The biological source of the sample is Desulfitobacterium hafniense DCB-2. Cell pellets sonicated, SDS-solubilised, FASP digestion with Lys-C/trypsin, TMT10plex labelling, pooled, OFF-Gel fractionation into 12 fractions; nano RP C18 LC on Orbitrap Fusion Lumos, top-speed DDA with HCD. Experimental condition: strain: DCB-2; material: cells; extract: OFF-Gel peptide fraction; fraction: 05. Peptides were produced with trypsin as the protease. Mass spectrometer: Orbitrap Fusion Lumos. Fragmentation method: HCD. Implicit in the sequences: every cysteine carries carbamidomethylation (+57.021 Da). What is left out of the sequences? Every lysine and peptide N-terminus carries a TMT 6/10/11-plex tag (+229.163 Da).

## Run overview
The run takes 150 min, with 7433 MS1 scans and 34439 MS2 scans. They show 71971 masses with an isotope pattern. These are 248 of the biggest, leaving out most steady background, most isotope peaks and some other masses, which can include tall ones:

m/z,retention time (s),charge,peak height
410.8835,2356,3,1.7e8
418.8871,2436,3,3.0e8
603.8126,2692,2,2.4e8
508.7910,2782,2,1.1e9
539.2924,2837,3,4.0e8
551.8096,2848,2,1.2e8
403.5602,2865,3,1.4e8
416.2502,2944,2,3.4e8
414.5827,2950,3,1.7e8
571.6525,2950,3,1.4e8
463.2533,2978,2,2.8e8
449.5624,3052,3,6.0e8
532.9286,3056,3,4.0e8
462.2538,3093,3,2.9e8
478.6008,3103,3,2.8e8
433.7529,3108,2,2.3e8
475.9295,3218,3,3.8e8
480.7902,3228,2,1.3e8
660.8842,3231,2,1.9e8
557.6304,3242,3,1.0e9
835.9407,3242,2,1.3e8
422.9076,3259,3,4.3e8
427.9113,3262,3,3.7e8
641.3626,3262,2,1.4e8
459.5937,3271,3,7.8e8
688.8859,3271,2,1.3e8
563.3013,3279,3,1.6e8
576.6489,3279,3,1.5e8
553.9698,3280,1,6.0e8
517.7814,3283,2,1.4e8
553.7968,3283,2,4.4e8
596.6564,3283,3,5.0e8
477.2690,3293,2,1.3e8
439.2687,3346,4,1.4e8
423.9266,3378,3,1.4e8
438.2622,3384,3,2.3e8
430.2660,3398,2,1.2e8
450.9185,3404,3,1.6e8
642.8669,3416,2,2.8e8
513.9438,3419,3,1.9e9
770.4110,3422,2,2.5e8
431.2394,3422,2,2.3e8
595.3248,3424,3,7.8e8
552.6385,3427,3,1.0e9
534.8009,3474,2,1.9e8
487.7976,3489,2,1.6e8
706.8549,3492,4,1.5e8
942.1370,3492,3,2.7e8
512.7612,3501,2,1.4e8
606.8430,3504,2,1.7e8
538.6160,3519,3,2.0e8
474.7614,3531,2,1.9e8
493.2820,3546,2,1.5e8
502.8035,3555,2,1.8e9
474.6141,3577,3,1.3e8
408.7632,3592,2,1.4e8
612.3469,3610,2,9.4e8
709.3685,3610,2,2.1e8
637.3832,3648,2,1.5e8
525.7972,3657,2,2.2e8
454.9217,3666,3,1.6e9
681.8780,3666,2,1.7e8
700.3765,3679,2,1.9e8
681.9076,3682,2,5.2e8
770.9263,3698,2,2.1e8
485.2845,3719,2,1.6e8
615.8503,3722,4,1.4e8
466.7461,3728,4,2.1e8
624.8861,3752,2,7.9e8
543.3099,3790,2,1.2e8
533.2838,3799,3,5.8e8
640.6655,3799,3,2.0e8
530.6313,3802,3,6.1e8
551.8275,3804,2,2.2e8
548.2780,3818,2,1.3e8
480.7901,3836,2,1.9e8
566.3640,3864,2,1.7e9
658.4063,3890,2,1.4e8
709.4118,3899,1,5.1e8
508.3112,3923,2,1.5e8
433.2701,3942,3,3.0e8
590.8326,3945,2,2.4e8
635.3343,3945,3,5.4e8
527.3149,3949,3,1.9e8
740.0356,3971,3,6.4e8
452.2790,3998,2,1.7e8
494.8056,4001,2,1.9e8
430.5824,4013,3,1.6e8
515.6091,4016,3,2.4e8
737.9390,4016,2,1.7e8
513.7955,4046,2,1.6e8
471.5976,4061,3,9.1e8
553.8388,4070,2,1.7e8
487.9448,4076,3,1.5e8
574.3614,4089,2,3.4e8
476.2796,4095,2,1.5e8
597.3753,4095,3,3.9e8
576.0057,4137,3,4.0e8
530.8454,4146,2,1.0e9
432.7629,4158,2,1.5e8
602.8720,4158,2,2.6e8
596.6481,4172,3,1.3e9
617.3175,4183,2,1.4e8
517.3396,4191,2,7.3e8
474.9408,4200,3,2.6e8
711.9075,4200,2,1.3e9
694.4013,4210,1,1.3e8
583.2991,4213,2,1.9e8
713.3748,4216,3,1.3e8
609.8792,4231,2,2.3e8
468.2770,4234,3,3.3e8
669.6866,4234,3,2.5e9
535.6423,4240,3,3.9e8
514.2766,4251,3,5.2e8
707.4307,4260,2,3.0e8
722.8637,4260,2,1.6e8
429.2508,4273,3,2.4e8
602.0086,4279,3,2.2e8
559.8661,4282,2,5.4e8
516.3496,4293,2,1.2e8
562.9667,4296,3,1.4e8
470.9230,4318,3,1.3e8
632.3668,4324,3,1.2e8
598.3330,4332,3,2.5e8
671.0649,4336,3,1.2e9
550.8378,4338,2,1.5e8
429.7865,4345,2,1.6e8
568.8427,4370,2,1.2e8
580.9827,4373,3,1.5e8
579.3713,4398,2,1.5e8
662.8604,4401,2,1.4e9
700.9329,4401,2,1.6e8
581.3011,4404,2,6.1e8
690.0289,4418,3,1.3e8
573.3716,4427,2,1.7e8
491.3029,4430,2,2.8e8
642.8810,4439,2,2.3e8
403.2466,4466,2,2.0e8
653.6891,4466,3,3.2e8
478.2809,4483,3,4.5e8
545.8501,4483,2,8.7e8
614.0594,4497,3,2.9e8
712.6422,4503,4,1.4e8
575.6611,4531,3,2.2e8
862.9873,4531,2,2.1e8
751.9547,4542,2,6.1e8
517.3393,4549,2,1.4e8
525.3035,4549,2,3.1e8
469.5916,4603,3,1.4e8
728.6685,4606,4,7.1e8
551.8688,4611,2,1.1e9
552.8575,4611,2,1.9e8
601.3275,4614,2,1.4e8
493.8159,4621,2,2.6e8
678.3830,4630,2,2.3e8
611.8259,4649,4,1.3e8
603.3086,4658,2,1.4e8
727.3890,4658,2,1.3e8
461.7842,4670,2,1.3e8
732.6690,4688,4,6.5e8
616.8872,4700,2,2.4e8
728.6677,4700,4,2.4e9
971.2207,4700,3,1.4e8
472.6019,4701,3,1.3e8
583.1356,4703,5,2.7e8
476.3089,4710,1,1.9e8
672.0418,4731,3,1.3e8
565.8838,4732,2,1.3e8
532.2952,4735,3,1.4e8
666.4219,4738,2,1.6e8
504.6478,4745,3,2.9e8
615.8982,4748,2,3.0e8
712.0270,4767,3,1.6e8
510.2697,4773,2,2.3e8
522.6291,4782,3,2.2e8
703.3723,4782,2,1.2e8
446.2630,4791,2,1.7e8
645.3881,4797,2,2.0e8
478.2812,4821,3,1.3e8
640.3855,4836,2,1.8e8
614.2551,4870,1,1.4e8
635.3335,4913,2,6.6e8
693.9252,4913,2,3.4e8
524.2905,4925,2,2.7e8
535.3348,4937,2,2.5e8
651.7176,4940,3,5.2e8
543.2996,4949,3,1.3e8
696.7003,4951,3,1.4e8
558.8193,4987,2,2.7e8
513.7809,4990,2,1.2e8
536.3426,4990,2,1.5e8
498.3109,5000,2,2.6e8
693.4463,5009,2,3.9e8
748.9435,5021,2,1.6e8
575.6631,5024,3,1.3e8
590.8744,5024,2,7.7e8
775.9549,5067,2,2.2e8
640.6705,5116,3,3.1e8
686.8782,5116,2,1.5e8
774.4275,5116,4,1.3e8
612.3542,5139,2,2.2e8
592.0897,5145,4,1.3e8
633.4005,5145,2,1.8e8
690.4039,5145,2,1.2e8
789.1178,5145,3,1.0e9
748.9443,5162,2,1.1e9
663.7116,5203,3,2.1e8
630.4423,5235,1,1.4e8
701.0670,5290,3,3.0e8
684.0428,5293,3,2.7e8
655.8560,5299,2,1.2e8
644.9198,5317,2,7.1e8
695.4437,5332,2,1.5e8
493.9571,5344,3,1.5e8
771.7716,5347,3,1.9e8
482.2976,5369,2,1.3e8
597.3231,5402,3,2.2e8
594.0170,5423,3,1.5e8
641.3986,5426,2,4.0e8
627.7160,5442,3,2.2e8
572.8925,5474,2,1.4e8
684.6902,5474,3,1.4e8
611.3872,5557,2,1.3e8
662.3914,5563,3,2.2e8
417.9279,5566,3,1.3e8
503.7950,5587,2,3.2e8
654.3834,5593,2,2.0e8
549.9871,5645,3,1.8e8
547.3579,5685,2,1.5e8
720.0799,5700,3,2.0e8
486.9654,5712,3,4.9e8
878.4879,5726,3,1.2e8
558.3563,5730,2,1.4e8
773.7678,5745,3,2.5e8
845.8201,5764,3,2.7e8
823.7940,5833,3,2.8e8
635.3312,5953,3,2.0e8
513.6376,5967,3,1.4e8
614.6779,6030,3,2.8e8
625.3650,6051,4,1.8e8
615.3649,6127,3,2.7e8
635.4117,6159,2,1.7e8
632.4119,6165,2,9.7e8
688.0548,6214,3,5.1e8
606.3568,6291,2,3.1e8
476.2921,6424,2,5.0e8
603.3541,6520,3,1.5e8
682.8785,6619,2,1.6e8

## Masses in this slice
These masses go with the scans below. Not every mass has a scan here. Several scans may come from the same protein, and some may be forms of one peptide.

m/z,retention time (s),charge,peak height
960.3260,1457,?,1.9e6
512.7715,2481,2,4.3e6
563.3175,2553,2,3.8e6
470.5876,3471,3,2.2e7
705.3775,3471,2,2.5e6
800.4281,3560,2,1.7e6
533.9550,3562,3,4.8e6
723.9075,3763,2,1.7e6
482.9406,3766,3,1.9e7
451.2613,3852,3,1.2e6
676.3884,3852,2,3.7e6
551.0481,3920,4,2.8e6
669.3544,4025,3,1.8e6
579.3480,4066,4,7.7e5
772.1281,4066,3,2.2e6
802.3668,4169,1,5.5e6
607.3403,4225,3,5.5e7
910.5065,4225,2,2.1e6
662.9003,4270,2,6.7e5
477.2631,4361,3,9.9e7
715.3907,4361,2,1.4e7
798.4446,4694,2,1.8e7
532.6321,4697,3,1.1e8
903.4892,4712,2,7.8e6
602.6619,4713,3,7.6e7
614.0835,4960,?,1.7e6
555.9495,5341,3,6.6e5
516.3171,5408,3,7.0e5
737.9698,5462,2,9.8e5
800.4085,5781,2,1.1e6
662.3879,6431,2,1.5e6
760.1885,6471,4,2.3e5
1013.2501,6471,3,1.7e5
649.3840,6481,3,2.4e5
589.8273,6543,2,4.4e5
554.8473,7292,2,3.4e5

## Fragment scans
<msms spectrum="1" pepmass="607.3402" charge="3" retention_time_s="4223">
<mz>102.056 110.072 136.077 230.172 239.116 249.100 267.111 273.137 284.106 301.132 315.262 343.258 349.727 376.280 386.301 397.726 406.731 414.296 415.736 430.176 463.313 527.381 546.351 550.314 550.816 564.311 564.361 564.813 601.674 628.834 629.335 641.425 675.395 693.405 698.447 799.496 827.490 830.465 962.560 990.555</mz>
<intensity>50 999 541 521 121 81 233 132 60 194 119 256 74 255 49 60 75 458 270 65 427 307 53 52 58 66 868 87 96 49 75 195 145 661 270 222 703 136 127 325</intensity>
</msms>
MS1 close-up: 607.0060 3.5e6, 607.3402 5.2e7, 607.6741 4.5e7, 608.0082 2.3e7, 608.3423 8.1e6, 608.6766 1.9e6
Peak assignments: y1 +K at 376.280; y2 +S at 463.313; y3 +T at 564.361; y4 +E at 693.405; y5 +H at 830.465; y5^2+ at 415.736; b1 +L at 343.258; b2 +A at 414.296; b3 +L at 527.381; b4 +N at 641.425; b5 +G at 698.447; b6 +E at 827.490; b7 +Y at 990.555; b8^2+ +H at 564.311; b9^2+ +E at 628.834; y3-18 at 546.351; y4-18 at 675.395; y5-18^2+ at 406.731; a1 at 315.262; a2 at 386.301; a6 at 799.496; a7 at 962.560; parent-17^3+ at 601.674; internal HE-28 at 239.116; internal HE-18 at 249.100; internal HE at 267.111; internal YH-28 at 273.137; internal YH at 301.132; internal EYH at 430.176; imm E at 102.056; imm H at 110.072; imm Y at 136.077; intact tag at 230.172; b8^2+ isotope at 564.813; b9^2+ isotope at 629.335
Peptide matches:
1) LALNGEYHETSK, 99%
From: Ribonucleoside-diphosphate reductase (Dhaf_0267, B8G0R6)

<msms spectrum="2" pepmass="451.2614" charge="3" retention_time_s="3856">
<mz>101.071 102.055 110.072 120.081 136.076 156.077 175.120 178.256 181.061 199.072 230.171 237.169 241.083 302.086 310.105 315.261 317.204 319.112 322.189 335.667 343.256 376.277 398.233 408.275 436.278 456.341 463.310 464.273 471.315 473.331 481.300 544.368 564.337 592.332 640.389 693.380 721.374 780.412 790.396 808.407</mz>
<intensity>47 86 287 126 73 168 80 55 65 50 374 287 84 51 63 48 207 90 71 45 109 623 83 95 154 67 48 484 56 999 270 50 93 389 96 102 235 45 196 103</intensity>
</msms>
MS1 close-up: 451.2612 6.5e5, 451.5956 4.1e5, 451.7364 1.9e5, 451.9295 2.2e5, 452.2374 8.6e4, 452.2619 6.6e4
Peak assignments: y1 +K at 376.277; y2 +P at 473.331; y2^2+ at 237.169; y3 +A at 544.368; b1 +S at 317.204; b2 +F at 464.273; b3 +Q at 592.332; b4 +E at 721.374; b5 +S at 808.407; b5-18 at 790.396; a2 at 436.278; a3 at 564.337; a4 at 693.380; a5 at 780.412; imm Q at 101.071; imm E at 102.055; imm F at 120.081; intact tag at 230.171
Peptide matches:
1) SFQESAPK, 99%
From: Ribonucleoside-diphosphate reductase (Dhaf_0267, B8G0R6)

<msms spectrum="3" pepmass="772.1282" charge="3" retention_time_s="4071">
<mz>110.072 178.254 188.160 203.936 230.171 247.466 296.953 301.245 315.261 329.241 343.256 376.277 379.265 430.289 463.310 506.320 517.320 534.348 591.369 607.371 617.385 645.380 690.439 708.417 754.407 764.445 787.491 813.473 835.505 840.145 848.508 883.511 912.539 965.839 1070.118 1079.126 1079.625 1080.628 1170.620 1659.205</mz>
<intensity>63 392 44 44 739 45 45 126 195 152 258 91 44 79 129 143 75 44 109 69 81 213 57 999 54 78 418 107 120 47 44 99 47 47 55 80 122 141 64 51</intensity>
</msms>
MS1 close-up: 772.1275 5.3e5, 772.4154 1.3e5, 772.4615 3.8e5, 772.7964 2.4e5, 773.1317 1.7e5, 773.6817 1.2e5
Peak assignments: y1 +K at 376.277; y2 +S at 463.310; y3 +Q at 591.369; y4 +V at 690.439; y5 +P at 787.491; y11^2+ at 835.505; b1 +V at 329.241; b2 +T at 430.289; b3 +S at 517.320; b4 +Q at 645.380; b6 +PA at 813.473; b7 +V at 912.539; b9 +EE at 1170.620; b10^2+ +K at 764.445; a1 at 301.245; a4 at 617.385; internal PAVEEK at 883.511; intact tag at 230.171
Peptide matches:
1) VTSQPAVEEKPVQSK, 99%
From: Ribonucleoside-diphosphate reductase (Dhaf_0267, B8G0R6)

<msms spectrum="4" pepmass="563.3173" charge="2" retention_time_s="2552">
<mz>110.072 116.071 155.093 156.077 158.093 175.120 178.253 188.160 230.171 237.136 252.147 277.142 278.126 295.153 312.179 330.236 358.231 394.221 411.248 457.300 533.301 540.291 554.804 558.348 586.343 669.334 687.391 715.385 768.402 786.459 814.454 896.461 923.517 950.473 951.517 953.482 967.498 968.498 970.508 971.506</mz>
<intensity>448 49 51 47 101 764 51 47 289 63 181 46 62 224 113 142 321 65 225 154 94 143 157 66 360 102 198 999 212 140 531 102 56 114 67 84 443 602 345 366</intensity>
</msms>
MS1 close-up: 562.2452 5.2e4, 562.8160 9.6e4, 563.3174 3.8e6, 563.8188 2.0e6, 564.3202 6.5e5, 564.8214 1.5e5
Peak assignments: y1 +R at 175.120; y2 +H at 312.179; y3 +V at 411.248; y4 +E at 540.291; y5 +E at 669.334; y6 +V at 768.402; b1 +Q at 358.231; b2 +V at 457.300; b3 +E at 586.343; b4 +E at 715.385; b5 +V at 814.454; b6 +H at 951.517; y1-17 at 158.093; y2-17 at 295.153; y3-17 at 394.221; a1 at 330.236; a3 at 558.348; a4 at 687.391; a5 at 786.459; a6 at 923.517; parent-17^2+ at 554.804; internal VH at 237.136; imm H at 110.072; intact tag at 230.171
Peptide matches:
1) QVEEVHR, 99%
From: AAA+ ATPase domain-containing protein (Dhaf_3284, B8G2F2)

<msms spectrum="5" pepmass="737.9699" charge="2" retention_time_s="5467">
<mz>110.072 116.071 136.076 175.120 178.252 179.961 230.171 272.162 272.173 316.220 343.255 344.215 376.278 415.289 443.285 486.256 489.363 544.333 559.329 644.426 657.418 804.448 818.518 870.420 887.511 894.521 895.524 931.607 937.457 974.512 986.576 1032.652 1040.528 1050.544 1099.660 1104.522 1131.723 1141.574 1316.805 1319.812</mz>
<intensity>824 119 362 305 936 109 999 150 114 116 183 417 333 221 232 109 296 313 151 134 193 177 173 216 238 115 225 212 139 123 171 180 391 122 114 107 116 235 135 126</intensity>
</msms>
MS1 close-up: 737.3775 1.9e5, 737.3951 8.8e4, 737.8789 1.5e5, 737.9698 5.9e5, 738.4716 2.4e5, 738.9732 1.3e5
Peak assignments: y1 +K at 376.278; y2 +I at 489.363; y5 +TEV at 818.518; y6 +I at 931.607; y7 +T at 1032.652; y8 +V at 1131.723; b1 +N at 344.215; b2 +V at 443.285; b3 +T at 544.333; b4 +I at 657.418; b6 +TE at 887.511; b7 +V at 986.576; b8 +I at 1099.660; a1 at 316.220; a2 at 415.289; intact tag at 230.171
Peptide matches:
1) NVTITEVIK, 99%
From: site-specific DNA-methyltransferase (adenine-specific) (Dhaf_3954, B8FSH9)

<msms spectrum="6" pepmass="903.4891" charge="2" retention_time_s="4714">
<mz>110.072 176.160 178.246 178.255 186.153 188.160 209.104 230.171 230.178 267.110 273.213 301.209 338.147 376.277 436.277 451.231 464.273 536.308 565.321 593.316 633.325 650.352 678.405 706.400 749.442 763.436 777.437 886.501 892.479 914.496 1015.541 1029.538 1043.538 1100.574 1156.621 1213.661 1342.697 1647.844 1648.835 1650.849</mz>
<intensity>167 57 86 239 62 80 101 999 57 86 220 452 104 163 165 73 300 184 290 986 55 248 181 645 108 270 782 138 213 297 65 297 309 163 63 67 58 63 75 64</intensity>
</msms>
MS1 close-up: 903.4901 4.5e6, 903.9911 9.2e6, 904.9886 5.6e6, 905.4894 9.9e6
Peak assignments: y1 +K at 376.277; y2 +C at 536.308; y3 +N at 650.352; y4 +L at 763.436; y5 +E at 892.479; y6 +H at 1029.538; y7 +A at 1100.574; y8 +L at 1213.661; y9 +E at 1342.697; b1 +A at 301.209; b2 +Y at 464.273; b3 +E at 593.316; b4 +L at 706.400; b5 +A at 777.437; b6 +H at 914.496; b7 +E at 1043.538; b8 +L at 1156.621; y3-17 at 633.325; a1 at 273.213; a2 at 436.277; a3 at 565.321; a4 at 678.405; a5 at 749.442; a6 at 886.501; a7 at 1015.541; internal AH at 209.104; internal HE at 267.110; internal AHE at 338.147; internal ELAH at 451.231; imm H at 110.072; intact tag at 230.171
Peptide matches:
1) AYELAHELNCK, 99%
From: Ribonucleoside-diphosphate reductase (Dhaf_0267, B8G0R6)

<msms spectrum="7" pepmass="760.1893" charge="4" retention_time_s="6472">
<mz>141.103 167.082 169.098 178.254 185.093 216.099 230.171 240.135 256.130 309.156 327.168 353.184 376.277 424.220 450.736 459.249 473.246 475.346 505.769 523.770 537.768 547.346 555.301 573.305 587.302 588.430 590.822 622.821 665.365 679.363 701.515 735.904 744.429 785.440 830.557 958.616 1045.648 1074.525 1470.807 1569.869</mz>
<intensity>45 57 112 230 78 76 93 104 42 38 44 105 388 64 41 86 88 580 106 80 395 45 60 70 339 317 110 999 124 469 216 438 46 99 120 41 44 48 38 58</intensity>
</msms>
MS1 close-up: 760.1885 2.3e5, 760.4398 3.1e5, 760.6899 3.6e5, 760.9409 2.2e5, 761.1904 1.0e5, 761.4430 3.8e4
Peak assignments: y1 +K at 376.277; y2 +V at 475.346; y3 +I at 588.430; y4 +L at 701.515; y5 +E at 830.557; y6 +Q at 958.616; y7 +S at 1045.648; b3 +AFV at 547.346; b6^2+ +M[+15.9949]NH at 473.246; b7 +E at 1074.525; b7^2+ at 537.768; b8^2+ +V at 587.302; b9^2+ +A at 622.821; b10^2+ +I at 679.363; b11 +L at 1470.807; b11^2+ at 735.904; b12 +V at 1569.869; b12^2+ at 785.440; b5-64 at 744.429; internal PA-28 at 141.103; internal PS-18 at 167.082; internal PA at 169.098; internal PS at 185.093; internal SQ at 216.099; internal PAA at 240.135; internal SPA at 256.130; internal SPAA at 327.168; internal PSPA at 353.184; internal PSPAA at 424.220; intact tag at 230.171
Peptide matches:
1) AFVM[+15.9949]NHEVAILVPSPAASQELIVK, 99%
From: phospholipase D (Dhaf_2987, B8FYT7)

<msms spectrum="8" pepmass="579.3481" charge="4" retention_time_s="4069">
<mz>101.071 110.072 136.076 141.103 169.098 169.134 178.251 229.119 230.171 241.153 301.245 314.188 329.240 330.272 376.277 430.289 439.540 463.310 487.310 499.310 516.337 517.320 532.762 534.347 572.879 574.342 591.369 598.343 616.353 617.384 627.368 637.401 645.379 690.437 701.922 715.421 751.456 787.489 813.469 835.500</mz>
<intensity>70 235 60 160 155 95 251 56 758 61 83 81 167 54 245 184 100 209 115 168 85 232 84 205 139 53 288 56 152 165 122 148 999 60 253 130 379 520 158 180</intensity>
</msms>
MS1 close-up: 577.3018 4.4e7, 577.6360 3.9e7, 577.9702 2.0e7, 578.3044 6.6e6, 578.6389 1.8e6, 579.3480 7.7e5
Same neutral mass as scan 3, in a different charge state and at about the same time. The peaks in common include that scan's b4, b6, y1, y2, y3, y4, y5 and y11^2+.
Peak assignments: y1 +K at 376.277; y2 +S at 463.310; y3 +Q at 591.369; y4 +V at 690.437; y5 +P at 787.489; y6^2+ +K at 572.879; y7^2+ +E at 637.401; y8^2+ +E at 701.922; y9^2+ +V at 751.456; y11^2+ +PA at 835.500; b1 +V at 329.240; b2 +T at 430.289; b3 +S at 517.320; b4 +Q at 645.379; b6 +PA at 813.469; y3-17 at 574.342; b3-18 at 499.310; b4-18 at 627.368; a1 at 301.245; a4 at 617.384; internal PA-28 at 141.103; internal PA at 169.098; internal VE at 229.119; internal EK at 487.310; internal EEK-18 at 598.343; internal EEK at 616.353; internal VEEK at 715.421; imm Q at 101.071; intact tag at 230.171
Peptide matches:
1) VTSQPAVEEKPVQSK, 99%
From: Ribonucleoside-diphosphate reductase (Dhaf_0267, B8G0R6)

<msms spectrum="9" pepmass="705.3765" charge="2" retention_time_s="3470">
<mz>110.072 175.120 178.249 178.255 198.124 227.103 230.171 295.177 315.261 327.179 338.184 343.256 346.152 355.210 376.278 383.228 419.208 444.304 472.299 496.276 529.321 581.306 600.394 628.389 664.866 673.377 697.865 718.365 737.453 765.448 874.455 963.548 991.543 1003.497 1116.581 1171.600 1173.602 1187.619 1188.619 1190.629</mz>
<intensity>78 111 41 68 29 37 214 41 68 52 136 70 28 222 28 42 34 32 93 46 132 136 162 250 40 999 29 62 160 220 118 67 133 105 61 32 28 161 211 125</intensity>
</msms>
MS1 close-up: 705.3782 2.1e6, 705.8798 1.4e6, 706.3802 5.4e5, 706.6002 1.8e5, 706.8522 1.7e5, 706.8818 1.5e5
Peak assignments: y1 +R at 175.120; y3 +PM[+15.9949] at 419.208; b1 +L at 343.256; b2 +E at 472.299; b3 +G at 529.321; b4 +V at 628.389; b5 +H at 765.448; b5^2+ at 383.228; b7 +PE at 991.543; b7^2+ at 496.276; y3-64 at 355.210; y5-64 at 581.306; y6-64 at 718.365; y8-64 at 874.455; y9-64 at 1003.497; a1 at 315.261; a2 at 444.304; a4 at 600.394; a5 at 737.453; a7 at 963.548; parent-64^2+ at 673.377; imm H at 110.072; intact tag at 230.171
Peptide matches:
1) LEGVHPEPM[+15.9949]R, 99%
From: AAA+ ATPase domain-containing protein (Dhaf_3284, B8G2F2)

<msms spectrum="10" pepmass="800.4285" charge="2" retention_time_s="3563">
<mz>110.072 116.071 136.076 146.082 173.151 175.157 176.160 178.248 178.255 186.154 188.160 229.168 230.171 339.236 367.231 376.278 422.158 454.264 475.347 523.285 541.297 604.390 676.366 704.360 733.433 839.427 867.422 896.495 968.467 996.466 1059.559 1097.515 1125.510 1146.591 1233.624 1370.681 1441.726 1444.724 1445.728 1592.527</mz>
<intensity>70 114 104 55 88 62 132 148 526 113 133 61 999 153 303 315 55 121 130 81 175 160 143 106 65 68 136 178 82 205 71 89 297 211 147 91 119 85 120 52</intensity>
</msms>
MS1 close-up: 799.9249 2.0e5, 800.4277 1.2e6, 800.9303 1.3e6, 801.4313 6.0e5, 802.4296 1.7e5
Peak assignments: y1 +K at 376.278; y2 +V at 475.347; y3 +Q[+0.9840] at 604.390; y4 +E at 733.433; y5 +Y at 896.495; y6 +Y at 1059.559; y7 +S at 1146.591; y8 +S at 1233.624; b1 +H at 367.231; b2 +S at 454.264; b3 +S at 541.297; b4 +Y at 704.360; b5 +Y at 867.422; b6 +E at 996.466; b7 +Q[+0.9840] at 1125.510; b3-18 at 523.285; a1 at 339.236; a4 at 676.366; a5 at 839.427; a6 at 968.467; a7 at 1097.515; internal YEQ[+0.9840] at 422.158; imm H at 110.072; imm Y at 136.076; intact tag at 230.171
Peptide matches:
1) HSSYYEQ[+0.9840]VK, 99%
From: Uncharacterized protein (Dhaf_2993, B8FYU3)

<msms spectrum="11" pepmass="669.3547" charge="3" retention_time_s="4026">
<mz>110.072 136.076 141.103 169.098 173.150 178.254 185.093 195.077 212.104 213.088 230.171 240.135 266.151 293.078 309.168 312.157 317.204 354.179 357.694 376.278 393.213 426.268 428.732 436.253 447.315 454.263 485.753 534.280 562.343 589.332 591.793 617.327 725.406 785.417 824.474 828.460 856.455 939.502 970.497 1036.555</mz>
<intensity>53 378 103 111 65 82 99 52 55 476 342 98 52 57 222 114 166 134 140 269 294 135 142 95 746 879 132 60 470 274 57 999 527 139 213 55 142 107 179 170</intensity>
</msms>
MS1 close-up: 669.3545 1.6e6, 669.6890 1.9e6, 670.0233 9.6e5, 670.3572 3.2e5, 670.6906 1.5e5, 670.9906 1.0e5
Peak assignments: y1 +K at 376.278; y2 +A at 447.315; y3 +D at 562.343; y4 +Y at 725.406; y5 +V at 824.474; y6 +D at 939.502; y7 +P at 1036.555; b1 +S at 317.204; b2 +H at 454.263; b3 +Y at 617.327; b3^2+ at 309.168; b4^2+ +P at 357.694; b5 +A at 785.417; b5^2+ at 393.213; b6 +A at 856.455; b6^2+ at 428.732; b7 +N at 970.497; b7^2+ at 485.753; b8^2+ +P at 534.280; b9^2+ +D at 591.793; b2-18 at 436.253; a2 at 426.268; a3 at 589.332; a6 at 828.460; internal PA-28 at 141.103; internal PA at 169.098; internal PD-28 at 185.093; internal NP at 212.104; internal PD at 213.088; internal PAA at 240.135; internal PDV at 312.157; internal PAAN at 354.179; imm H at 110.072; imm Y at 136.076; intact tag at 230.171
Peptide matches:
1) SHYPAANPDVYDAK, 99%
From: Fumarate reductase/succinate dehydrogenase flavoprotein domain protein (Dhaf_2507, B8FUC1)

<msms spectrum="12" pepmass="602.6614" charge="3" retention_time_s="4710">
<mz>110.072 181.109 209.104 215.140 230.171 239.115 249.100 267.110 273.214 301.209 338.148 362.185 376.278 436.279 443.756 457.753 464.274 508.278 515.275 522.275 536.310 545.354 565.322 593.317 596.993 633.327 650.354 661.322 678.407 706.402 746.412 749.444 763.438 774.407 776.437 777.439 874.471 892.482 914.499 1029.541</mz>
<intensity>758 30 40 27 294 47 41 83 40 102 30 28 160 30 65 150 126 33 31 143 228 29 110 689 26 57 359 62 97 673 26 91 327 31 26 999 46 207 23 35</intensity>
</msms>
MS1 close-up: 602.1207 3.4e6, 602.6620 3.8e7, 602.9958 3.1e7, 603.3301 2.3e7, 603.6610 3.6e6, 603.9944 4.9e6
Same neutral mass as scan 6, in a different charge state and at about the same time. Shared peaks include scan 6's b5, b6, y1, y2, y3, y4, y5 and y6.
Peak assignments: y1 +K at 376.278; y2 +C at 536.310; y3 +N at 650.354; y4 +L at 763.438; y5 +E at 892.482; y6 +H at 1029.541; y6^2+ at 515.275; b1 +A at 301.209; b2 +Y at 464.274; b3 +E at 593.317; b4 +L at 706.402; b5 +A at 777.439; b6 +H at 914.499; b6^2+ at 457.753; b7^2+ +E at 522.275; y3-17 at 633.327; y4-17 at 746.412; y5-18 at 874.471; a1 at 273.214; a2 at 436.279; a3 at 565.322; a4 at 678.407; a5 at 749.444; parent-17^3+ at 596.993; internal AH-28 at 181.109; internal AH at 209.104; internal HE-28 at 239.115; internal HE-18 at 249.100; internal HE at 267.110; internal AHE at 338.148; imm H at 110.072; intact tag at 230.171
Peptide matches:
1) AYELAHELNCK, 99%
From: Ribonucleoside-diphosphate reductase (Dhaf_0267, B8G0R6)

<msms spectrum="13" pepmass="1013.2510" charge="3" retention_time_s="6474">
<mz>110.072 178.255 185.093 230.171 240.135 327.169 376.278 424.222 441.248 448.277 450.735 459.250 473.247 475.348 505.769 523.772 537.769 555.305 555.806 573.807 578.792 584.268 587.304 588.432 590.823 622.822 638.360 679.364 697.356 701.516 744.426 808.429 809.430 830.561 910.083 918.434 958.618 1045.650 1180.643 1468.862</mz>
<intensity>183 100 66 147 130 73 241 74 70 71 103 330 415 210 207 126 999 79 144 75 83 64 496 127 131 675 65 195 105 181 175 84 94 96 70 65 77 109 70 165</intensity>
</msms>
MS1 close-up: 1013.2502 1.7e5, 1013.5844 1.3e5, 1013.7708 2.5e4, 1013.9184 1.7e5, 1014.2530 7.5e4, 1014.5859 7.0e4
The same neutral mass as scan 7, in a different charge state and at about the same time. Recurring here: that scan's b10^2+, y1, y2, y3, y4, y5, y6 and y7.
Peak assignments: y1 +K at 376.278; y2 +V at 475.348; y3 +I at 588.432; y4 +L at 701.516; y5 +E at 830.561; y6 +Q at 958.618; y7 +S at 1045.650; y12 at 1468.862; b2 +AF at 448.277; b5 +VM[+15.9949]N at 808.429; b6^2+ +H at 473.247; b7^2+ +E at 537.769; b8^2+ +V at 587.304; b9^2+ +A at 622.822; b10^2+ +I at 679.364; b5-64 at 744.426; b8-17^2+ at 578.792; b9-64 at 1180.643; internal PS at 185.093; internal PAA at 240.135; internal SPAA at 327.169; internal PSPAA at 424.222; internal PAASQE at 584.268; imm H at 110.072; intact tag at 230.171
Peptide matches:
1) AFVM[+15.9949]NHEVAILVPSPAASQELIVK, 99%
From: phospholipase D (Dhaf_2987, B8FYT7)

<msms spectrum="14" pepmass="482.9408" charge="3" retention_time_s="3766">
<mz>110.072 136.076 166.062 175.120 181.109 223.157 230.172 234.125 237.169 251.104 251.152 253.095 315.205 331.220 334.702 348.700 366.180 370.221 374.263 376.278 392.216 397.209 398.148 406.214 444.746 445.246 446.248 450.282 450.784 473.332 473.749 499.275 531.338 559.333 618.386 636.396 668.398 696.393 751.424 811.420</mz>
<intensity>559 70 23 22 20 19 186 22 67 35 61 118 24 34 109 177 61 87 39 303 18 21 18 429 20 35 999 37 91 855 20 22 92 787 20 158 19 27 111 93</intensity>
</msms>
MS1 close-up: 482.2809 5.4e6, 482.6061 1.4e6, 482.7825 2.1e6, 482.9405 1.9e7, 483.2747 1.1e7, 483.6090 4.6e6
Peak assignments: y1 +K at 376.278; y2 +P at 473.332; y2^2+ at 237.169; y3 +Y at 636.396; y4 +D at 751.424; y5^2+ +H at 444.746; b1 +T at 331.220; b2 +D at 446.248; b3 +L at 559.333; b4 +H at 696.393; b4^2+ at 348.700; b5 +D at 811.420; b5^2+ at 406.214; y3-18 at 618.386; b5-18^2+ at 397.209; a3 at 531.338; a4 at 668.398; internal LH-28 at 223.157; internal LH at 251.152; internal HD at 253.095; internal DLH at 366.180; imm H at 110.072; imm Y at 136.076; intact tag at 230.172
Peptide matches:
1) TDLHDYPK, 99%
From: AAA+ ATPase domain-containing protein (Dhaf_3284, B8G2F2)

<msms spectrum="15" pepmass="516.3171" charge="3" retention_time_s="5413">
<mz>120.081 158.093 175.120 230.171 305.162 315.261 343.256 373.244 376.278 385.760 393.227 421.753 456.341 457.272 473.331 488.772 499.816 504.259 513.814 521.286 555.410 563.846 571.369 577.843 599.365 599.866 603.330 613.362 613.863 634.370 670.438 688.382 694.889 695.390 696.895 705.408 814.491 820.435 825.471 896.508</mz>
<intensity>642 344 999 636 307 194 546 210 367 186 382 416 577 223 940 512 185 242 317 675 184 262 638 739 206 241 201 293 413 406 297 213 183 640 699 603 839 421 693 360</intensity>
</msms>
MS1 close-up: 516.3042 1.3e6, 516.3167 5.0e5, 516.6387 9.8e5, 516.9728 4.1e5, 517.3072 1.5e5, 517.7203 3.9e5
Peak assignments: y1 +K at 376.278; y2 +P at 473.331; b1 +L at 343.256; b2 +I at 456.341; b3 +V at 555.410; b4 +D at 670.438; b6 +SG at 814.491; a1 at 315.261; intact tag at 230.171
Peptide matches:
1) LIVDSGIM[+15.9949]PK, 99%
From: phospholipase D (Dhaf_2987, B8FYT7)
Probable co-eluting peptide: LLDRDALQAFR, 3+, precursor 516.30. Ions: y1 at 175.120; y3 at 393.227; y4 at 521.286; b3 at 571.369; y5 at 634.370; y6 at 705.408; y7 at 820.435

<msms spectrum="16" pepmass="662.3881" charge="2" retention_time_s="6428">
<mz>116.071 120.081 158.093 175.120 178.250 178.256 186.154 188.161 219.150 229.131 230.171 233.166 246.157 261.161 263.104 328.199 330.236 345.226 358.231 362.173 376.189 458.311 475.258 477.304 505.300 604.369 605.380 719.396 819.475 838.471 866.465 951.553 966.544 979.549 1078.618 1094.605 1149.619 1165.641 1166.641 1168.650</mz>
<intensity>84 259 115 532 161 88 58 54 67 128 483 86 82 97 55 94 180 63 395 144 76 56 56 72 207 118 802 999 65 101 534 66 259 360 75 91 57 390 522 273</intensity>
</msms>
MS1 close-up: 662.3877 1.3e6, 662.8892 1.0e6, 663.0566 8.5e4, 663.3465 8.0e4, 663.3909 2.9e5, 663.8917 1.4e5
Peak assignments: y1 +R at 175.120; y2 +A at 246.157; y3 +V at 345.226; y4 +L at 458.311; y5 +F at 605.380; y7 +VD at 819.475; y8 +F at 966.544; b1 +Q at 358.231; b2 +F at 505.300; b3 +V at 604.369; b4 +D at 719.396; b5 +F at 866.465; b6 +L at 979.549; b7 +V at 1078.618; y1-17 at 158.093; y2-17 at 229.131; y3-17 at 328.199; y8-17^2+ at 475.258; a1 at 330.236; a2 at 477.304; a5 at 838.471; a6 at 951.553; internal FL-28 at 233.166; internal FL at 261.161; internal DF at 263.104; internal FVD at 362.173; internal DFL at 376.189; imm F at 120.081; intact tag at 230.171
Peptide matches:
1) QFVDFLVAR, 99%
From: AAA+ ATPase domain-containing protein (Dhaf_3284, B8G2F2)

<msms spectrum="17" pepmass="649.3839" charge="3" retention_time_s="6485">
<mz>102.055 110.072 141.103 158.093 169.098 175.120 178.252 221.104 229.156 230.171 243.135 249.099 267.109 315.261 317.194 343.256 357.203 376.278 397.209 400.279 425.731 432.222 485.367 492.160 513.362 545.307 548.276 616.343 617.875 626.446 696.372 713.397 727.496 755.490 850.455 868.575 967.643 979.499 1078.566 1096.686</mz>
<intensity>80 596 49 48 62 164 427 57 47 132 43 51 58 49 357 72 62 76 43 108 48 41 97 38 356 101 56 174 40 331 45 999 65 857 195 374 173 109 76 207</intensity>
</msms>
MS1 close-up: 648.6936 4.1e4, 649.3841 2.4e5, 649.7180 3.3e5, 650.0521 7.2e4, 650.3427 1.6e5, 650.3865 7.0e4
Peak assignments: none made
Peptide matches: unassigned

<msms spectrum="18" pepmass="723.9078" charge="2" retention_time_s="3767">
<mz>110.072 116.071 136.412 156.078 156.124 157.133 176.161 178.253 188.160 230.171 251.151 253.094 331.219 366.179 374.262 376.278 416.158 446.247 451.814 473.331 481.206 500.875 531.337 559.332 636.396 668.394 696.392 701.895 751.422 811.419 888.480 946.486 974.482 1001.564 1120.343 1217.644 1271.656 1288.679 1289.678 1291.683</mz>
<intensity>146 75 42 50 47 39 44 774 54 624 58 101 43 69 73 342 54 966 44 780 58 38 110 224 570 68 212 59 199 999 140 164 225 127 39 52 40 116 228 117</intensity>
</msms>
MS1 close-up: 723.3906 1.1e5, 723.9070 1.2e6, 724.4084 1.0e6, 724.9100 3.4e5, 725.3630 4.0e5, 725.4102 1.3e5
Same neutral mass as scan 14, at another charge and at about the same time. Recurring here: that scan's b2, b3, b4, b5, y1, y2, y3 and y4.
Peak assignments: y1 +K at 376.278; y2 +P at 473.331; y3 +Y at 636.396; y4 +D at 751.422; y5 +H at 888.480; y6 +L at 1001.564; b1 +T at 331.219; b2 +D at 446.247; b3 +L at 559.332; b4 +H at 696.392; b5 +D at 811.419; b6 +Y at 974.482; a3 at 531.337; a4 at 668.394; a6 at 946.486; internal LH at 251.151; internal HD at 253.094; internal DLH at 366.179; internal HDY at 416.158; internal DLHD at 481.206; imm H at 110.072; intact tag at 230.171
Peptide matches:
1) TDLHDYPK, 99%
From: AAA+ ATPase domain-containing protein (Dhaf_3284, B8G2F2)

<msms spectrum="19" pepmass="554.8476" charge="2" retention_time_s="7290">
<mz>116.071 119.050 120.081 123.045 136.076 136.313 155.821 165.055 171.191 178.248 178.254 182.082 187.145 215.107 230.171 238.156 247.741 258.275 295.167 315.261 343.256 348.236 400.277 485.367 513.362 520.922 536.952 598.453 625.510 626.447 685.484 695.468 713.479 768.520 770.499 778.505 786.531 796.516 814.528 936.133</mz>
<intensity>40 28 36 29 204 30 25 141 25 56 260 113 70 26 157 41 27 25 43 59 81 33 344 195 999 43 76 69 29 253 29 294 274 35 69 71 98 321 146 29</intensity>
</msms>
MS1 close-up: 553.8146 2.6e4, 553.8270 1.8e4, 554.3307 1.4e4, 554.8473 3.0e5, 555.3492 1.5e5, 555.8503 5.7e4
Peak assignments: y1 +Y at 182.082; y2 +L at 295.167; b1 +L at 343.256; b2 +G at 400.277; b3 +I at 513.362; b4 +I at 626.447; b5 +S at 713.479; b6 +T at 814.528; b5-18 at 695.468; b6-18 at 796.516; a1 at 315.261; a3 at 485.367; a4 at 598.453; a5 at 685.484; a6 at 786.531; imm Y at 136.076; intact tag at 230.171
Peptide matches:
1) LGIISTLY, 99%
From: Ribonucleoside-diphosphate reductase (Dhaf_0267, B8G0R6)

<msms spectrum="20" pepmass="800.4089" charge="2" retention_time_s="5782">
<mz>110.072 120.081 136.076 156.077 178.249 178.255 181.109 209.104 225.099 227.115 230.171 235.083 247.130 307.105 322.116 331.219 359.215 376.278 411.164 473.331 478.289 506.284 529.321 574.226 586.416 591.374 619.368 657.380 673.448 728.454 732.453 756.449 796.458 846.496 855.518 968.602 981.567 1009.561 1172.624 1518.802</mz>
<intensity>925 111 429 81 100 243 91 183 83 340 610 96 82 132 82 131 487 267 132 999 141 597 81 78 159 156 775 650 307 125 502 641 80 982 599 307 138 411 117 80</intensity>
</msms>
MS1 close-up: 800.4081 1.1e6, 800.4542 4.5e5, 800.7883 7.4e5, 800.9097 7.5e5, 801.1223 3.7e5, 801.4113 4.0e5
Peak assignments: y2 +HA at 227.115; b1 +E at 359.215; b2 +F at 506.284; b3 +I at 619.368; b4 +L at 732.453; b5 +N at 846.496; b6 +Y at 1009.561; b7 +Y at 1172.624; y2-18 at 209.104; y4-17 at 411.164; y5-17 at 574.226; a1 at 331.219; a2 at 478.289; a3 at 591.374; a6 at 981.567; imm H at 110.072; imm F at 120.081; imm Y at 136.076; intact tag at 230.171
Peptide matches:
1) EFILNYYSNHA, 99%
From: Transcriptional regulator, LysR family (Dhaf_1115, B8FZV1)

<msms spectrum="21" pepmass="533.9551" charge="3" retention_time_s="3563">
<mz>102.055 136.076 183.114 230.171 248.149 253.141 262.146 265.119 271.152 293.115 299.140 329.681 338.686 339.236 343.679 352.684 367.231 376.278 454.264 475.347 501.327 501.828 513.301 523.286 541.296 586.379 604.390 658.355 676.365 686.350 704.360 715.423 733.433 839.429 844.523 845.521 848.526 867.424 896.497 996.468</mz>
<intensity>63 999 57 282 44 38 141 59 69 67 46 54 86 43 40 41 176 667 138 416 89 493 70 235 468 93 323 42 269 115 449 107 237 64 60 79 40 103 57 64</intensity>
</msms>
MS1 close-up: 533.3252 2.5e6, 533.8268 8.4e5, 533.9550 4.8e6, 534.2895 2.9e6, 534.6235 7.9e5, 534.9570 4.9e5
The same neutral mass as scan 10, at another charge and at about the same time. Recurring here: scan 10's b4, b5, b6, y1, y2, y3, y4 and y5.
Peak assignments: y1 +K at 376.278; y2 +V at 475.347; y3 +Q[+0.9840] at 604.390; y4 +E at 733.433; y5 +Y at 896.497; b1 +H at 367.231; b2 +S at 454.264; b3 +S at 541.296; b3^2+ at 271.152; b4 +Y at 704.360; b4^2+ at 352.684; b5 +Y at 867.424; b6 +E at 996.468; y3-18 at 586.379; y4-18 at 715.423; b3-18 at 523.286; b3-18^2+ at 262.146; b4-18 at 686.350; b4-18^2+ at 343.679; a1 at 339.236; a3 at 513.301; a4 at 676.365; a5 at 839.429; internal YE-28 at 265.119; internal YE at 293.115; imm E at 102.055; imm Y at 136.076; intact tag at 230.171
Peptide matches:
1) HSSYYEQ[+0.9840]VK, 99%
From: Uncharacterized protein (Dhaf_2993, B8FYU3)

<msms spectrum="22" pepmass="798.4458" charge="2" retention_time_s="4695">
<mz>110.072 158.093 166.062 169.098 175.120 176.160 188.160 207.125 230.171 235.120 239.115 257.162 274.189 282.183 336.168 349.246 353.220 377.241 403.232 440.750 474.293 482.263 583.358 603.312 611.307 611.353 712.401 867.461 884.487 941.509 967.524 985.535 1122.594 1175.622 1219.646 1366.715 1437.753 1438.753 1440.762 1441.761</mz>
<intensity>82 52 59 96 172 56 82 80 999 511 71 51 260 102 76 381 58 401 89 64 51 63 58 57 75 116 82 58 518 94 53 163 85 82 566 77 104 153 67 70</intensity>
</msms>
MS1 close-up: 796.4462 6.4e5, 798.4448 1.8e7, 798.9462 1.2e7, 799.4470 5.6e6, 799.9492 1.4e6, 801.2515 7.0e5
Peak assignments: y1 +R at 175.120; y2 +V at 274.189; y3 +E at 403.232; y5 +AE at 603.312; y8 +PAL at 884.487; y9 +T at 985.535; y10 +H at 1122.594; y11 +P at 1219.646; b1 +F at 377.241; b2 +P at 474.293; b3 +H at 611.353; b4 +T at 712.401; b6^2+ +PA at 440.750; y1-17 at 158.093; y2-17 at 257.162; y8-17 at 867.461; y9-18 at 967.524; a1 at 349.246; a3 at 583.358; internal PA at 169.098; internal PH-28 at 207.125; internal PH at 235.120; internal HT at 239.115; internal PAL at 282.183; internal PHT at 336.168; internal PALA at 353.220; internal PALAE at 482.263; internal PALAEE at 611.307; imm H at 110.072; intact tag at 230.171
Peptide matches:
1) FPHTPALAEEVR, 99%
From: 4Fe-4S ferredoxin-type domain-containing protein (Dhaf_2910, B8FYL0)

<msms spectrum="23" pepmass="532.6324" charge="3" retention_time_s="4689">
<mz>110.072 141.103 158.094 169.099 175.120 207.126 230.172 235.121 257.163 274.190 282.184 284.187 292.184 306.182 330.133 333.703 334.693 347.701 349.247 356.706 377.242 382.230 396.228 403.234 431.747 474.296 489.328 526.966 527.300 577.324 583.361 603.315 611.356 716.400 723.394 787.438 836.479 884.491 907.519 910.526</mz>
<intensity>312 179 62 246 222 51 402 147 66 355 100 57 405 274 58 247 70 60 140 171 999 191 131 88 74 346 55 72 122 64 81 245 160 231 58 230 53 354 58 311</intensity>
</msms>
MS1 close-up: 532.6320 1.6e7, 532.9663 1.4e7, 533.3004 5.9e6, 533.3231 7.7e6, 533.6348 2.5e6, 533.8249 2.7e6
Same neutral mass as scan 22, in a different charge state and at about the same time. The peaks in common include that scan's b1, b2, b3, y1, y2, y3, y5 and y8.
Peak assignments: y1 +R at 175.120; y2 +V at 274.190; y3 +E at 403.234; y5 +AE at 603.315; y6 +L at 716.400; y7 +A at 787.438; y8 +P at 884.491; b1 +F at 377.242; b2 +P at 474.296; b3 +H at 611.356; b3^2+ at 306.182; b4^2+ +T at 356.706; y1-17 at 158.094; y2-17 at 257.163; b4-18^2+ at 347.701; b5-18^2+ at 396.228; b6-18^2+ at 431.747; a1 at 349.247; a3 at 583.361; internal PA-28 at 141.103; internal PA at 169.099; internal PH-28 at 207.126; internal PH at 235.121; internal PAL at 282.184; internal AEE at 330.133; imm H at 110.072; intact tag at 230.172
Peptide matches:
1) FPHTPALAEEVR, 99%
From: 4Fe-4S ferredoxin-type domain-containing protein (Dhaf_2910, B8FYL0)

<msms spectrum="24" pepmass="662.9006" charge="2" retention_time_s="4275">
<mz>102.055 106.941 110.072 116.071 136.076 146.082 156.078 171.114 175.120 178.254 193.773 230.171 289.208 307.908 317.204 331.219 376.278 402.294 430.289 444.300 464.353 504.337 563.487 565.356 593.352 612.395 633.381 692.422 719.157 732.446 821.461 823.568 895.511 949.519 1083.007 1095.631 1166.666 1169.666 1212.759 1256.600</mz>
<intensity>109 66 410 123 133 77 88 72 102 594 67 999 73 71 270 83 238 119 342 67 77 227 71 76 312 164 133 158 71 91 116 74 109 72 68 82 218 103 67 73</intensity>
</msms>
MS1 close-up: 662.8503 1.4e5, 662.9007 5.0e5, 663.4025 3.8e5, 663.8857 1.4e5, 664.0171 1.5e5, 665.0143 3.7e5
Peak assignments: y1 +K at 376.278; y2 +Q at 504.337; y3 +E at 633.381; y4 +V at 732.446; y5 +Y at 895.511; b1 +S at 317.204; b2 +I at 430.289; b3 +Y at 593.352; b4 +V at 692.422; b5 +E at 821.461; b6 +Q at 949.519; a1 at 289.208; a2 at 402.294; a3 at 565.356; imm E at 102.055; imm Y at 136.076; intact tag at 230.171
Peptide matches:
1) SIYVEQK, 99%
From: phospholipase D (Dhaf_2987, B8FYT7)

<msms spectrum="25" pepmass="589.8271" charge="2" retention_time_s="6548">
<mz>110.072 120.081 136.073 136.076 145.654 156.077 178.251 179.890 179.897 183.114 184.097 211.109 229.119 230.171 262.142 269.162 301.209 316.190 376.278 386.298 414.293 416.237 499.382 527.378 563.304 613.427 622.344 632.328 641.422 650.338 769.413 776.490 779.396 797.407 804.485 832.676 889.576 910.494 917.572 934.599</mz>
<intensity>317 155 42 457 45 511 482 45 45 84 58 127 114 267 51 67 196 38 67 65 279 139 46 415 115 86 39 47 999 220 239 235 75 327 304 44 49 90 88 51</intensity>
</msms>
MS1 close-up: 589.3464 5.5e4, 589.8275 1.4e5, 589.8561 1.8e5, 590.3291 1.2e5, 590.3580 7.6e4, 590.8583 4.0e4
Peak assignments: y1 +H at 156.077; y2 +L at 269.162; b1 +A at 301.209; b2 +D at 416.237; b3 +F at 563.304; b4 +S at 650.338; b5 +F at 797.407; b6 +L at 910.494; b4-18 at 632.328; b5-18 at 779.396; a4 at 622.344; a5 at 769.413; imm H at 110.072; imm F at 120.081; intact tag at 230.171
Peptide matches:
1) ADFSFLLH, 99%
From: site-specific DNA-methyltransferase (adenine-specific) (Dhaf_3954, B8FSH9)

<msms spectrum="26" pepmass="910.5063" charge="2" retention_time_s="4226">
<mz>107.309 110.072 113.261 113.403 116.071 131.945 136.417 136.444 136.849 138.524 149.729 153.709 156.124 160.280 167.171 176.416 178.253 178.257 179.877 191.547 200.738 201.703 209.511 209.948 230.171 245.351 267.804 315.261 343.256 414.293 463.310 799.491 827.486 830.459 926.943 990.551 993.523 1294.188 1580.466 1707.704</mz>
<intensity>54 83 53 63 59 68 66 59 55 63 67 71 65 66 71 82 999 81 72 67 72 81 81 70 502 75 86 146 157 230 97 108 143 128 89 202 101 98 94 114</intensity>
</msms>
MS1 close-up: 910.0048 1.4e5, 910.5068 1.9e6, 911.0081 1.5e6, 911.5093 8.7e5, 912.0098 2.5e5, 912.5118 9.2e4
The same neutral mass as scan 1, at another charge and at about the same time. The peaks in common include that scan's b1, b2, b6, b7, y2 and y5.
Peak assignments: y2 +SK at 463.310; y5 +HET at 830.459; y6 +Y at 993.523; b1 +L at 343.256; b2 +A at 414.293; b6 at 827.486; b7 +Y at 990.551; a1 at 315.261; a6 at 799.491; imm H at 110.072; intact tag at 230.171
Peptide matches:
1) LALNGEYHETSK, 90%
From: Ribonucleoside-diphosphate reductase (Dhaf_0267, B8G0R6)

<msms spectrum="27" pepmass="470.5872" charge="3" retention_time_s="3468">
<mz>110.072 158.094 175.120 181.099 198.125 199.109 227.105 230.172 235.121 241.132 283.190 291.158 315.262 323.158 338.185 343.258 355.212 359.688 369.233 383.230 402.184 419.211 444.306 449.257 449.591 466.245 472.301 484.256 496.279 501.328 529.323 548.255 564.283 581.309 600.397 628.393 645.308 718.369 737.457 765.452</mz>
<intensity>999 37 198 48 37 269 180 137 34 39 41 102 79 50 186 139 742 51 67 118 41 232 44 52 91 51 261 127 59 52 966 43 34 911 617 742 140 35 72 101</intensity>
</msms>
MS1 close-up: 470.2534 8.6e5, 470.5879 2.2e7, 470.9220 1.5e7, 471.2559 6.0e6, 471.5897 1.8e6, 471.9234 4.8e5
The same neutral mass as scan 9, at another charge and at about the same time. Shared peaks include scan 9's b2, b3, b4, b5, b5^2+, b7^2+, y1 and y3.
Peak assignments: y1 +R at 175.120; y3 +PM[+15.9949] at 419.211; y4 +E at 548.255; y5 +P at 645.308; y5^2+ at 323.158; b1 +L at 343.258; b2 +E at 472.301; b3 +G at 529.323; b4 +V at 628.393; b5 +H at 765.452; b5^2+ at 383.230; b7^2+ +PE at 496.279; y1-17 at 158.094; y3-64 at 355.212; y3-17 at 402.184; y4-64 at 484.256; y5-64 at 581.309; y5-64^2+ at 291.158; y6-64 at 718.369; a1 at 315.262; a2 at 444.306; a3 at 501.328; a4 at 600.397; a5 at 737.457; parent-64^3+ at 449.257; internal PE-28 at 199.109; internal PE at 227.105; internal HP at 235.121; imm H at 110.072; intact tag at 230.172
Peptide matches:
1) LEGVHPEPM[+15.9949]R, 99%
From: AAA+ ATPase domain-containing protein (Dhaf_3284, B8G2F2)

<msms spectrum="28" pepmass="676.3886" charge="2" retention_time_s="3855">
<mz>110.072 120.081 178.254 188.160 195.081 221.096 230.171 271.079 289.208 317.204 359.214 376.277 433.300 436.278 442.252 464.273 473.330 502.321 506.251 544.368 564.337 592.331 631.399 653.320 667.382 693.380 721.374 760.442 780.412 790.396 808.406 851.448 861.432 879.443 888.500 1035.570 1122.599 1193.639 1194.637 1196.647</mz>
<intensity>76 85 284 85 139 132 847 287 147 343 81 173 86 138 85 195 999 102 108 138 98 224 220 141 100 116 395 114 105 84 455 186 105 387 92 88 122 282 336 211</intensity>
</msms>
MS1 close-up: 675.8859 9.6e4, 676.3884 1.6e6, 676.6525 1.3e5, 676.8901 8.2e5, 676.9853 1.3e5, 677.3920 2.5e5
Same neutral mass as scan 2, in a different charge state and at about the same time. Shared peaks include scan 2's b1, b2, b3, b4, b5, y1, y2 and y3.
Peak assignments: y1 +K at 376.277; y2 +P at 473.330; y3 +A at 544.368; y4 +S at 631.399; y5 +E at 760.442; y6 +Q at 888.500; y7 +F at 1035.570; b1 +S at 317.204; b2 +F at 464.273; b3 +Q at 592.331; b4 +E at 721.374; b5 +S at 808.406; b6 +A at 879.443; b5-18 at 790.396; b6-18 at 861.432; a1 at 289.208; a2 at 436.278; a3 at 564.337; a4 at 693.380; a5 at 780.412; a6 at 851.448; parent-18^2+ at 667.382; imm F at 120.081; intact tag at 230.171
Peptide matches:
1) SFQESAPK, 99%
From: Ribonucleoside-diphosphate reductase (Dhaf_0267, B8G0R6)

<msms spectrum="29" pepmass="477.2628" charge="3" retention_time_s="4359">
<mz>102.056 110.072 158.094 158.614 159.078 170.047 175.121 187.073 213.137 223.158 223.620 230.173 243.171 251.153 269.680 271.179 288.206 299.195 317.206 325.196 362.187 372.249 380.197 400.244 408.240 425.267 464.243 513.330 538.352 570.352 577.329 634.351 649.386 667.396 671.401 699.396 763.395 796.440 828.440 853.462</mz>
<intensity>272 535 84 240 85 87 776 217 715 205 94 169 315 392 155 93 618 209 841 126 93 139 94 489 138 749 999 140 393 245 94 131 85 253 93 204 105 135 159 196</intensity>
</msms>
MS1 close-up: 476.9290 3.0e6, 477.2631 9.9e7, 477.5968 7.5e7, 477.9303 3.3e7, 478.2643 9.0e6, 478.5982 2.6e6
Peak assignments: y1 +R at 175.121; y2 +L at 288.206; y3 +H at 425.267; y3^2+ at 213.137; y4 +L at 538.352; y4^2+ at 269.680; y5 +E at 667.396; y6 +E at 796.440; y7 +G at 853.462; b1 +S at 317.206; b2 +M[+15.9949] at 464.243; b3 +L at 577.329; b4 +G at 634.351; b5 +E at 763.395; y1-17 at 158.094; y2-17 at 271.179; y3-17 at 408.240; y5-18 at 649.386; y5-18^2+ at 325.196; b2-64 at 400.244; b3-64 at 513.330; b4-64 at 570.352; b5-64 at 699.396; b6-64 at 828.440; internal GE-28 at 159.078; internal GE at 187.073; internal LH-28 at 223.158; internal LH at 251.153; internal ELH-18 at 362.187; internal ELH at 380.197; imm E at 102.056; imm H at 110.072; intact tag at 230.173
Peptide matches:
1) SM[+15.9949]LGEELHLR, 99%
From: 4Fe-4S ferredoxin-type domain-containing protein (Dhaf_2910, B8FYL0)

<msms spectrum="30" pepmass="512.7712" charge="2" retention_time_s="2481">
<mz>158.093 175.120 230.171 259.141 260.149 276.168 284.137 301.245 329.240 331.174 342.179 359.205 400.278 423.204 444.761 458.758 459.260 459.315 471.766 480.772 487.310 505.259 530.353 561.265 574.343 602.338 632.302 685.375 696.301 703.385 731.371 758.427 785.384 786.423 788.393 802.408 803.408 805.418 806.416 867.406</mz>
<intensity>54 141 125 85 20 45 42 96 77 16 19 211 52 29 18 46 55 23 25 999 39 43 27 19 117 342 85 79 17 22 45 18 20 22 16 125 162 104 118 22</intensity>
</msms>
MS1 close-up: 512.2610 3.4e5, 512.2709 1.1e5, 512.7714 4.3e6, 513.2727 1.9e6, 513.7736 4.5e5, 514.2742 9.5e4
Peak assignments: y1 +R at 175.120; y2 +T at 276.168; y3 +M[+15.9949] at 423.204; y6 +ASD at 696.301; b1 +V at 329.240; b2 +A at 400.278; b3 +S at 487.310; b4 +D at 602.338; y1-17 at 158.093; y2-17 at 259.141; y3-64 at 359.205; y5-64 at 561.265; y6-64 at 632.302; b5-64 at 685.375; b6-64 at 786.423; a1 at 301.245; a3 at 459.315; a4 at 574.343; parent-64^2+ at 480.772; intact tag at 230.171
Peptide matches:
1) VASDM[+15.9949]TR, 99%
From: Ribonucleoside-diphosphate reductase (Dhaf_0267, B8G0R6)

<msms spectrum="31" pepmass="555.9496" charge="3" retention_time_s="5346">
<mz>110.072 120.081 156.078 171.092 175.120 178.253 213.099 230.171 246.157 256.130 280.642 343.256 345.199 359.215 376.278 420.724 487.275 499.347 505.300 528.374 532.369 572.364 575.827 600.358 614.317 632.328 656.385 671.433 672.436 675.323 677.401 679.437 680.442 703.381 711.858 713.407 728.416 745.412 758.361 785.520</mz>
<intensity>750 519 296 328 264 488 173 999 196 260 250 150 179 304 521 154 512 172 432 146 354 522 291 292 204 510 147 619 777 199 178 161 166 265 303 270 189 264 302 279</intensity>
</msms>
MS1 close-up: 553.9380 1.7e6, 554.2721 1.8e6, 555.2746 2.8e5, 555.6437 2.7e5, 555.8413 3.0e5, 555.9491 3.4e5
Peak assignments: y1 +R at 175.120; y5 at 675.323; b1 +D at 345.199; b3 +WT at 632.328; b4 +L at 745.412; y6-64 at 758.361; b3-18 at 614.317; imm H at 110.072; imm F at 120.081; intact tag at 230.171
Peptide matches:
1) DWTLVM[+15.9949]SEFHR, 99%
From: Methyltransferase type 11 (Dhaf_2166, B8FSI9)

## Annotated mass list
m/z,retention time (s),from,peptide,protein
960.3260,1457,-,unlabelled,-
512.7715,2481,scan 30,VASDM[+15.9949]TR,Ribonucleoside-diphosphate reductase (B8G0R6)
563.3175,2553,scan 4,QVEEVHR,AAA+ ATPase domain-containing protein (B8G2F2)
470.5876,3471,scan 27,LEGVHPEPM[+15.9949]R,AAA+ ATPase domain-containing protein (B8G2F2)
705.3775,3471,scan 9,LEGVHPEPM[+15.9949]R,AAA+ ATPase domain-containing protein (B8G2F2)
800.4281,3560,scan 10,HSSYYEQ[+0.9840]VK,Uncharacterized protein (B8FYU3)
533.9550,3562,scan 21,HSSYYEQ[+0.9840]VK,Uncharacterized protein (B8FYU3)
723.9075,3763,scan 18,TDLHDYPK,AAA+ ATPase domain-containing protein (B8G2F2)
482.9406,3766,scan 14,TDLHDYPK,AAA+ ATPase domain-containing protein (B8G2F2)
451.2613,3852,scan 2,SFQESAPK,Ribonucleoside-diphosphate reductase (B8G0R6)
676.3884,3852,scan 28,SFQESAPK,Ribonucleoside-diphosphate reductase (B8G0R6)
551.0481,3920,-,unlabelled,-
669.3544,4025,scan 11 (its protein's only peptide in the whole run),SHYPAANPDVYDAK,Fumarate reductase/succinate dehydrogenase flavoprotein domain protein (B8FUC1) (rests on one peptide)
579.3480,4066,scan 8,VTSQPAVEEKPVQSK,Ribonucleoside-diphosphate reductase (B8G0R6)
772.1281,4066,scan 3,VTSQPAVEEKPVQSK,Ribonucleoside-diphosphate reductase (B8G0R6)
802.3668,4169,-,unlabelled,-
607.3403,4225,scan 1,LALNGEYHETSK,Ribonucleoside-diphosphate reductase (B8G0R6)
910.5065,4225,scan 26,LALNGEYHETSK,Ribonucleoside-diphosphate reductase (B8G0R6)
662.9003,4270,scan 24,SIYVEQK,phospholipase D (B8FYT7)
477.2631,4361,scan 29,SM[+15.9949]LGEELHLR,4Fe-4S ferredoxin-type domain-containing protein (B8FYL0)
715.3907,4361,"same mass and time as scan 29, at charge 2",SM[+15.9949]LGEELHLR,4Fe-4S ferredoxin-type domain-containing protein (B8FYL0)
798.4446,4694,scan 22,FPHTPALAEEVR,4Fe-4S ferredoxin-type domain-containing protein (B8FYL0)
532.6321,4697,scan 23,FPHTPALAEEVR,4Fe-4S ferredoxin-type domain-containing protein (B8FYL0)
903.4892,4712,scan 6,AYELAHELNCK,Ribonucleoside-diphosphate reductase (B8G0R6)
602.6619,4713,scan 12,AYELAHELNCK,Ribonucleoside-diphosphate reductase (B8G0R6)
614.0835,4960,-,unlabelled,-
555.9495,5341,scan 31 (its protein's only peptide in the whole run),DWTLVM[+15.9949]SEFHR,Methyltransferase type 11 (B8FSI9) (rests on one peptide)
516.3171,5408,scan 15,LIVDSGIM[+15.9949]PK,phospholipase D (B8FYT7)
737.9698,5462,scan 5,NVTITEVIK,site-specific DNA-methyltransferase (adenine-specific) (B8FSH9)
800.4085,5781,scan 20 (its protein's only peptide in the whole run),EFILNYYSNHA,"Transcriptional regulator, LysR family (B8FZV1) (rests on one peptide)"
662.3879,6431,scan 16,QFVDFLVAR,AAA+ ATPase domain-containing protein (B8G2F2)
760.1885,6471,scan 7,AFVM[+15.9949]NHEVAILVPSPAASQELIVK,phospholipase D (B8FYT7)
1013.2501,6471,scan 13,AFVM[+15.9949]NHEVAILVPSPAASQELIVK,phospholipase D (B8FYT7)
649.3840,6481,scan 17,unlabelled,-
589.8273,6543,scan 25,ADFSFLLH,site-specific DNA-methyltransferase (adenine-specific) (B8FSH9)
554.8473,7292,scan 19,LGIISTLY,Ribonucleoside-diphosphate reductase (B8G0R6)

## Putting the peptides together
- Scans 1, 2, 3, 6, 8, 12, 19, 26, 28 and 30: 6 peptides of Ribonucleoside-diphosphate reductase (Dhaf_0267, B8G0R6). These scans cover residues 2-9, 310-321, 353-359, 537-544, 918-928 and 1094-1108 of its 1153 residues.
- Scans 4, 9, 14, 16, 18 and 27: 4 peptides of AAA+ ATPase domain-containing protein (Dhaf_3284, B8G2F2). These scans cover residues 223-232, 296-303, 369-375 and 444-452 of its 459 residues.
- Scans 5 and 25: 2 peptides of site-specific DNA-methyltransferase (adenine-specific) (Dhaf_3954, B8FSH9). These scans cover residues 148-156 and 329-336 of its 525 residues.
- Scans 7, 13, 15 and 24: 3 peptides of phospholipase D (Dhaf_2987, B8FYT7). These scans cover residues 64-70, 249-258 and 308-331 of its 349 residues.
- Scans 22, 23 and 29: 2 peptides of 4Fe-4S ferredoxin-type domain-containing protein (Dhaf_2910, B8FYL0). These scans cover residues 43-54 and 110-119 of its 400 residues.